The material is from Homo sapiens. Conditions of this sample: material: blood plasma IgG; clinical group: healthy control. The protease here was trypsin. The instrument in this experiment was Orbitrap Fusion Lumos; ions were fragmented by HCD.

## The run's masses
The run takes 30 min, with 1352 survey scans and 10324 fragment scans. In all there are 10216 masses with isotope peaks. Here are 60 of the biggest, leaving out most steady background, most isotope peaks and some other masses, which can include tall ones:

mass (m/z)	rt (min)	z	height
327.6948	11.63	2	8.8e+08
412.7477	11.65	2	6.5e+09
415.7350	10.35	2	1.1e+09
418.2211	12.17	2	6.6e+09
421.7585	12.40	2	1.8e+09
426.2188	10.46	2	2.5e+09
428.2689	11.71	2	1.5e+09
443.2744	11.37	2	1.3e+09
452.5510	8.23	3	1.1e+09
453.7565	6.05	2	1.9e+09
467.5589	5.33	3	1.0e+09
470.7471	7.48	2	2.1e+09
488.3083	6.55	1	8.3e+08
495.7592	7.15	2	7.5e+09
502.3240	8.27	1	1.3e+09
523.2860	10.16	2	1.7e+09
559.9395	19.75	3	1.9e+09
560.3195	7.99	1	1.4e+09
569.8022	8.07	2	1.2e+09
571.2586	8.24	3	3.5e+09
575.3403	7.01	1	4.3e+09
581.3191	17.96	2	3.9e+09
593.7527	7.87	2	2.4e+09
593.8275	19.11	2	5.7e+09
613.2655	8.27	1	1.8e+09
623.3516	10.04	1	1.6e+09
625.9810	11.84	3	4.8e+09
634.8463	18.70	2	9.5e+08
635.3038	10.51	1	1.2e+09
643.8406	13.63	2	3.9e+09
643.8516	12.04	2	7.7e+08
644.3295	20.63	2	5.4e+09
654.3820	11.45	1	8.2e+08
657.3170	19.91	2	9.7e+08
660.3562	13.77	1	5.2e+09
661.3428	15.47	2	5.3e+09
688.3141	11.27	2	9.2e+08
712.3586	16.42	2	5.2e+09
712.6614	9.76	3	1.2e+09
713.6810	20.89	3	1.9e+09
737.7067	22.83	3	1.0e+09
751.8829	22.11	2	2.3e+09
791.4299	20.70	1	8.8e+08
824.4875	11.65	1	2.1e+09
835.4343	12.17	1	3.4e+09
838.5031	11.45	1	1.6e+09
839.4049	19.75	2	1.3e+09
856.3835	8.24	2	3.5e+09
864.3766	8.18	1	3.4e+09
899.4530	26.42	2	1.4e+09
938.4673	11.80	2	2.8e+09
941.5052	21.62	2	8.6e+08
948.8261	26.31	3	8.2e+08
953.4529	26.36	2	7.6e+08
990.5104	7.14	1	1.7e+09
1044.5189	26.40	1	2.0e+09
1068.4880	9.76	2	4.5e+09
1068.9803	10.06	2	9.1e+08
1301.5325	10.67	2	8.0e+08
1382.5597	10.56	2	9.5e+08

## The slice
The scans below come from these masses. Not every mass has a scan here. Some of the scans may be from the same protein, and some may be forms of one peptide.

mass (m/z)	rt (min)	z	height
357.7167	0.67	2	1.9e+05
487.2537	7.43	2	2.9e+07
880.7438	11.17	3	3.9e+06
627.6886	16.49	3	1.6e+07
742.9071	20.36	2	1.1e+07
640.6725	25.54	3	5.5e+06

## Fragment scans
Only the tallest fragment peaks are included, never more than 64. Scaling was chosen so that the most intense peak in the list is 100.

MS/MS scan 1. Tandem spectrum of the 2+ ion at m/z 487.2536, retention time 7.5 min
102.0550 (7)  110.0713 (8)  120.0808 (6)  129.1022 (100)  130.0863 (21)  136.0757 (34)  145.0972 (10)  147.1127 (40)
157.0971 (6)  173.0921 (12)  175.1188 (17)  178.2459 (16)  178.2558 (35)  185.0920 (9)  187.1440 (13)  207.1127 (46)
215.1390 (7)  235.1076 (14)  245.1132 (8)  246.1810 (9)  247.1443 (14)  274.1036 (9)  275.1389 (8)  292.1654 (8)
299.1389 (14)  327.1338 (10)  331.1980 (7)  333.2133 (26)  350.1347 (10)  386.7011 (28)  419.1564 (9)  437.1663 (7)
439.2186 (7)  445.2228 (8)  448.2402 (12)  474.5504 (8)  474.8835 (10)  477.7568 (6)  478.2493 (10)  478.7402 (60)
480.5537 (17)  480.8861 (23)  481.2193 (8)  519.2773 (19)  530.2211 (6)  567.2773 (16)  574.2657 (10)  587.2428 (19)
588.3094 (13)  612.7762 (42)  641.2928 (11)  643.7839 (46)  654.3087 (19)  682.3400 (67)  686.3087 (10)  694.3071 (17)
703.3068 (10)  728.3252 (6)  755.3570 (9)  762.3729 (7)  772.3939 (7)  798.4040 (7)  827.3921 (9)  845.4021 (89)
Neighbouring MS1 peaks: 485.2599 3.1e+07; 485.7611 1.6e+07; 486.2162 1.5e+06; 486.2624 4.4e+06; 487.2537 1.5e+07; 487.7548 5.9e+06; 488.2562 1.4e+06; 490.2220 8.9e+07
Likeliest peptide: KYYADSVK
Posterior probability: 0.99
Protein: Immunoglobulin heavy variable 3-30-5 (IGHV3-30-5, P0DP03) (or a close relative)
Peak identities: 129.1022: y1-18, 130.0863: y1-17, 136.0757: Imm-Y, 147.1127: y1, 246.1810: y2, 274.1036: int(ADS), 275.1389: b2-17, 292.1654: b2, 333.2133: y3, 350.1347: int(YAD), 437.1663: int(YADS), 448.2402: y4, 478.2493: parent-18^2, 478.7402: parent-17^2, 519.2773: y5, 641.2928: b5, 682.3400: y6, 728.3252: b6, 827.3921: b7, 845.4021: y7

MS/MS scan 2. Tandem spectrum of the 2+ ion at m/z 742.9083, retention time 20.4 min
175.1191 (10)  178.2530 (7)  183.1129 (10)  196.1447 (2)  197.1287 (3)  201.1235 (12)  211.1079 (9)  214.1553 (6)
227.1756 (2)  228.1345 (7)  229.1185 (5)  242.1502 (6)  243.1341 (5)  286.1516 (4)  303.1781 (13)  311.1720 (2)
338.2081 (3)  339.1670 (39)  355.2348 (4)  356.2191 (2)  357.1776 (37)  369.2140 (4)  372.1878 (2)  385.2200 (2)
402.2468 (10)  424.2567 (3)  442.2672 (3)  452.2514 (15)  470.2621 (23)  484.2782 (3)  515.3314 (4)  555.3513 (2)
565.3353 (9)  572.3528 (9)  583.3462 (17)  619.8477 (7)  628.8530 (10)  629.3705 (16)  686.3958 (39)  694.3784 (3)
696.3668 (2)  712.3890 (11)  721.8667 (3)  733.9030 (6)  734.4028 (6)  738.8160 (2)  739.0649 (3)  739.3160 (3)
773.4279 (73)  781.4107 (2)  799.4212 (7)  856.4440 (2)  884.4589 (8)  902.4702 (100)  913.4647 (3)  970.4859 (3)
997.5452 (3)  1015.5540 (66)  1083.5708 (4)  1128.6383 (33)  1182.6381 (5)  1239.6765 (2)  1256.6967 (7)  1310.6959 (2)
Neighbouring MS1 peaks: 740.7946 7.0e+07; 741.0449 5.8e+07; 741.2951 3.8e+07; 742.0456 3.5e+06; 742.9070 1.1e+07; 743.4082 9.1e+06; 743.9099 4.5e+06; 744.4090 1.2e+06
Likeliest peptide: unassigned

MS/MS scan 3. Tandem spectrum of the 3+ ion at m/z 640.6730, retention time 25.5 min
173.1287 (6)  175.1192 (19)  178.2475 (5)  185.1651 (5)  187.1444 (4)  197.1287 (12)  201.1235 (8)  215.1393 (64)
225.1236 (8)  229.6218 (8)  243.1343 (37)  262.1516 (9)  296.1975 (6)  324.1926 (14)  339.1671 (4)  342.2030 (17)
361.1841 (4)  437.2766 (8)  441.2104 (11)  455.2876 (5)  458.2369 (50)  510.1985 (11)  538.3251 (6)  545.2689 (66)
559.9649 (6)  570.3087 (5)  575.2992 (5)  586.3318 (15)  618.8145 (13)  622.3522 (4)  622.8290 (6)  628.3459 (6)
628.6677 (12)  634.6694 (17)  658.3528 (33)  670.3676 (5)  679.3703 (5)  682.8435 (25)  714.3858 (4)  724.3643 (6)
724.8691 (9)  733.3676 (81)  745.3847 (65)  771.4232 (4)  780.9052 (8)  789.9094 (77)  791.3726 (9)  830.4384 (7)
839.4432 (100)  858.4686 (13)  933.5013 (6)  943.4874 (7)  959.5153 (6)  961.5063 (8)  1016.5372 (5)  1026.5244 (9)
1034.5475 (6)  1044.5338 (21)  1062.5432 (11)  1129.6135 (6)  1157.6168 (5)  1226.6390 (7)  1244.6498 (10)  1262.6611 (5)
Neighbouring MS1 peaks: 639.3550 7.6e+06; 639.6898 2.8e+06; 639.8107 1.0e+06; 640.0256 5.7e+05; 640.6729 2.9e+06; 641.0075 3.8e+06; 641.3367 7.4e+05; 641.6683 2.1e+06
Likeliest peptide: IPKPEASFSPRRGWNR and a sodium ion in place of a proton (+21.982 Da), position not fixed by the fragments
Posterior probability: 0.30
Protein: Inter-alpha-trypsin inhibitor heavy chain H4 (ITIH4, Q14624), if the peptide is right
Peak identities: 175.1192: y1, 622.8290: y10-18^2, 634.6694: parent-18^3, 658.3528: b6, 714.3858: b13-18^2, 745.3847: b7, 1157.6168: y9-18, 1244.6498: y10-18, 1262.6611: y10

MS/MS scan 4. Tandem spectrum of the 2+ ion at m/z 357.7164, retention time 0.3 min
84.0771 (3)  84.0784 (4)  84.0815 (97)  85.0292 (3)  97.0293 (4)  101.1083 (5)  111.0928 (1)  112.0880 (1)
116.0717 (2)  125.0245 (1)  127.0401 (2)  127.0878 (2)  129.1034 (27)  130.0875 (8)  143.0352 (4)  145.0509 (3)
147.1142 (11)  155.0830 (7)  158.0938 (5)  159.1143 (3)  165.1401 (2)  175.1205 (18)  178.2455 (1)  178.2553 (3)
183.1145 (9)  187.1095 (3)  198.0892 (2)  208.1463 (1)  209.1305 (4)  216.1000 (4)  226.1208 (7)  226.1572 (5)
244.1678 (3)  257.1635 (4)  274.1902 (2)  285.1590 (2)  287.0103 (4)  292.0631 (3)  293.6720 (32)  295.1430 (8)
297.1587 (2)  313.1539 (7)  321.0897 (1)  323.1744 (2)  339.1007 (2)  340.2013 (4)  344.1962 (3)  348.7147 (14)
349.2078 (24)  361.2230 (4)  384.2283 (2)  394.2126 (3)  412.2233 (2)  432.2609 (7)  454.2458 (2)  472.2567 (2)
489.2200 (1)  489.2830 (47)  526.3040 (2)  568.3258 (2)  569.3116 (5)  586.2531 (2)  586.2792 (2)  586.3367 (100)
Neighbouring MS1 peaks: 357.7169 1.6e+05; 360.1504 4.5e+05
Likeliest peptide: KPGASVR
Posterior probability: 0.99
Protein: Immunoglobulin epsilon heavy chain (P0DOX4)
Peak identities: 84.0815: Imm-K-17, 101.1083: a1, 112.0880: Imm-R-17, 127.0878: int(PG-28), 155.0830: int(PG), 158.0938: y1-17, 159.1143: int(SV-28), 175.1205: y1, 187.1095: int(SV), 198.0892: int(GAS-18), 208.1463: b2-18, 209.1305: b2-17, 216.1000: int(GAS), 226.1208: int(PGA), 226.1572: b2, 257.1635: y2-17, 274.1902: y2, 285.1590: y6-17^2, 293.6720: y6^2, 313.1539: int(PGAS), 344.1962: y3-17, 348.7147: parent-18^2, 349.2078: parent-17^2, 361.2230: y3, 412.2233: int(PGASV), 432.2609: y4, 472.2567: y5-17, 489.2830: y5, 568.3258: y6-18, 569.3116: y6-17, 586.3367: y6

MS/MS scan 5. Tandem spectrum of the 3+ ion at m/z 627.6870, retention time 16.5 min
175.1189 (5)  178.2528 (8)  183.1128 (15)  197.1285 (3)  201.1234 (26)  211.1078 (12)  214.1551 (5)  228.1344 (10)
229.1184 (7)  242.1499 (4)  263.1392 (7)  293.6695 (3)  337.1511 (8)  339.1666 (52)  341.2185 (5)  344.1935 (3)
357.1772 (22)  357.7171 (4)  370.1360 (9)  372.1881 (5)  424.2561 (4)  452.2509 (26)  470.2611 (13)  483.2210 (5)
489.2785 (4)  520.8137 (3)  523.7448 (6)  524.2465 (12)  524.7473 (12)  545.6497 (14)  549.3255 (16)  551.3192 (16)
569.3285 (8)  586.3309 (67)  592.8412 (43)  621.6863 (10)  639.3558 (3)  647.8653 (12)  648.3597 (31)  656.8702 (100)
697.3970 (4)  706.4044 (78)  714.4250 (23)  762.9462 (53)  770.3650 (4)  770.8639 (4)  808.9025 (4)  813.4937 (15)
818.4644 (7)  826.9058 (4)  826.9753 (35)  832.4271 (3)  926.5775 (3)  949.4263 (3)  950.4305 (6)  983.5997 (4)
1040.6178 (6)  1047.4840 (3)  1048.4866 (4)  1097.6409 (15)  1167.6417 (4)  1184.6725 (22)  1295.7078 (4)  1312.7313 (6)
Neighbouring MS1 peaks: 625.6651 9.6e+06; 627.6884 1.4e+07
Against scan 4, the neutral mass is about 1166.62 Da heavier. Recurring here: that scan's y1, y5, y6 and y6^2.
Likeliest peptide: VQLVQSGAEVRKPGASVR
Posterior probability: 0.65
Protein: Immunoglobulin epsilon heavy chain (P0DOX4), if the peptide is right
Peak identities: 175.1189: y1, 211.1078: b2-17, 228.1344: b2, 293.6695: y6^2, 341.2185: b3, 344.1935: y3-17, 357.1772: int(GAEV), 357.7171: y7^2, 372.1881: int(VQSG), 489.2785: y5, 551.3192: b5-17, 586.3309: y6, 621.6863: parent-18^3, 648.3597: y13-18^2, 697.3970: y7-17, 714.4250: y7, 818.4644: y16-18^2, 1167.6417: b11, 1295.7078: y13-18

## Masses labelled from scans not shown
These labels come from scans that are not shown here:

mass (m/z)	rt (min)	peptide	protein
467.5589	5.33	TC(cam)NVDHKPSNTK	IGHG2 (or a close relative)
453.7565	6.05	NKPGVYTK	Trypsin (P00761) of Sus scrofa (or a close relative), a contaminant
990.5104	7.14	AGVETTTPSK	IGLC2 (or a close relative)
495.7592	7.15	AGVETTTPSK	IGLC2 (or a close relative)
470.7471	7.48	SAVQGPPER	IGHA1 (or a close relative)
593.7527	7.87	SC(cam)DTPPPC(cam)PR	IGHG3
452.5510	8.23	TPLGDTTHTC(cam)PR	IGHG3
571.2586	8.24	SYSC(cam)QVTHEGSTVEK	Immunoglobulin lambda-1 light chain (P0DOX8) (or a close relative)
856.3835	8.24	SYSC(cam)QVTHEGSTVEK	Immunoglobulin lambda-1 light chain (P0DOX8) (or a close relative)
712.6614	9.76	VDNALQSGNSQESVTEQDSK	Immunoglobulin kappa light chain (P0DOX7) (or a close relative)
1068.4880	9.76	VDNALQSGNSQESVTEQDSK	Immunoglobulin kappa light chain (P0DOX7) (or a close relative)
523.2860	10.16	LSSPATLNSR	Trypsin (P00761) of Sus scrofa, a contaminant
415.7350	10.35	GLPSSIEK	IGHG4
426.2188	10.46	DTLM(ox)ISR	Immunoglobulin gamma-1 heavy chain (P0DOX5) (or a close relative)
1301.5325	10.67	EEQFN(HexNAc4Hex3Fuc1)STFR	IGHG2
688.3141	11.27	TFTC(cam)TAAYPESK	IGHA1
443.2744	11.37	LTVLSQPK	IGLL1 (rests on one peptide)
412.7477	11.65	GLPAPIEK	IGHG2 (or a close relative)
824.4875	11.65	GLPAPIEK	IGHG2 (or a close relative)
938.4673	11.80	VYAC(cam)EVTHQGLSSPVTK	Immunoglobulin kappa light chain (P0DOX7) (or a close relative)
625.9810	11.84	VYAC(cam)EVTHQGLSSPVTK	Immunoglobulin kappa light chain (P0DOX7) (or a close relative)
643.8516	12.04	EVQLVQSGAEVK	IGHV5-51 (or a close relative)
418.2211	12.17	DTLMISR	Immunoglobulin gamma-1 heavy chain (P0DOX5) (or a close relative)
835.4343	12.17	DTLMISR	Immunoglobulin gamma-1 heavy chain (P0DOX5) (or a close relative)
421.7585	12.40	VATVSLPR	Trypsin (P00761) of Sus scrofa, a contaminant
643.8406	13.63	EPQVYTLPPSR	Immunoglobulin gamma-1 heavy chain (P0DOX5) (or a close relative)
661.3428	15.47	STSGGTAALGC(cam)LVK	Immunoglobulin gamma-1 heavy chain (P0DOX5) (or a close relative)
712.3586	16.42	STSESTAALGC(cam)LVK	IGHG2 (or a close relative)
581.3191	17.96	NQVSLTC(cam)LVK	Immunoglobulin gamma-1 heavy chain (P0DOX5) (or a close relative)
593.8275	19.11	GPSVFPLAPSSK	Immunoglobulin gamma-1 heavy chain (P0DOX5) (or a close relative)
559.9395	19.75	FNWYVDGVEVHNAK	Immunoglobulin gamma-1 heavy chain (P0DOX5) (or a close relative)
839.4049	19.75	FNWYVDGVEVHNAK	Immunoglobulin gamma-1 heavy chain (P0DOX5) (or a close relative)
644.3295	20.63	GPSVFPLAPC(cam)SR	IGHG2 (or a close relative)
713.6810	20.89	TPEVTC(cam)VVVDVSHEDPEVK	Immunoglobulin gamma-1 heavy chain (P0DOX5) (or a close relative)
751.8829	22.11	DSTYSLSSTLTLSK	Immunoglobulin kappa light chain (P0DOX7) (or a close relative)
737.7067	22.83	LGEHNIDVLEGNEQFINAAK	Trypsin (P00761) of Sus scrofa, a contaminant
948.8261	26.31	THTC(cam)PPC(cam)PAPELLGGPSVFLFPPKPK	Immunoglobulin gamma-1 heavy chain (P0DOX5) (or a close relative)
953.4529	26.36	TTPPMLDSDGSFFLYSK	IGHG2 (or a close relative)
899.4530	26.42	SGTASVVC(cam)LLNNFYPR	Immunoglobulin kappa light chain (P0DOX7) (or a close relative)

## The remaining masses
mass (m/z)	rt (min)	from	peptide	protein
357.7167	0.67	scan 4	KPGASVR	Immunoglobulin epsilon heavy chain (P0DOX4)
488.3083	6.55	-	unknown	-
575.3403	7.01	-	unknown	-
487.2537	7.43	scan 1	KYYADSVK	IGHV3-30-5 (or a close relative)
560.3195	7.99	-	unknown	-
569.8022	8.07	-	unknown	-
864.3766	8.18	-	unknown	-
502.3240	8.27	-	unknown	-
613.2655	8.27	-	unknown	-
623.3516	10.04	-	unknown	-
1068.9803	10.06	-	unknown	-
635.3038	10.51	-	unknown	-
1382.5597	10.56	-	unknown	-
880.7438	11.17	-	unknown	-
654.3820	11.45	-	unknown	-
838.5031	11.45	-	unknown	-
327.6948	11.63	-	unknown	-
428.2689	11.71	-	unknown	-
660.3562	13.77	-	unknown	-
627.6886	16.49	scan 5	VQLVQSGAEVRKPGASVR (uncertain)	Immunoglobulin epsilon heavy chain (P0DOX4), if the peptide is right
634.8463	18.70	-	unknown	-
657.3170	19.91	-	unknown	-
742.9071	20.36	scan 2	unknown	-
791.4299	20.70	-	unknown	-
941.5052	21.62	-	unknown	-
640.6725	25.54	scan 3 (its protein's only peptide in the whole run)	IPKPEASFSPRRGWNR, carrying a sodium ion in place of a proton (+21.982 Da) at an undetermined site (only a guess)	ITIH4, if the peptide is right (rests on one peptide)
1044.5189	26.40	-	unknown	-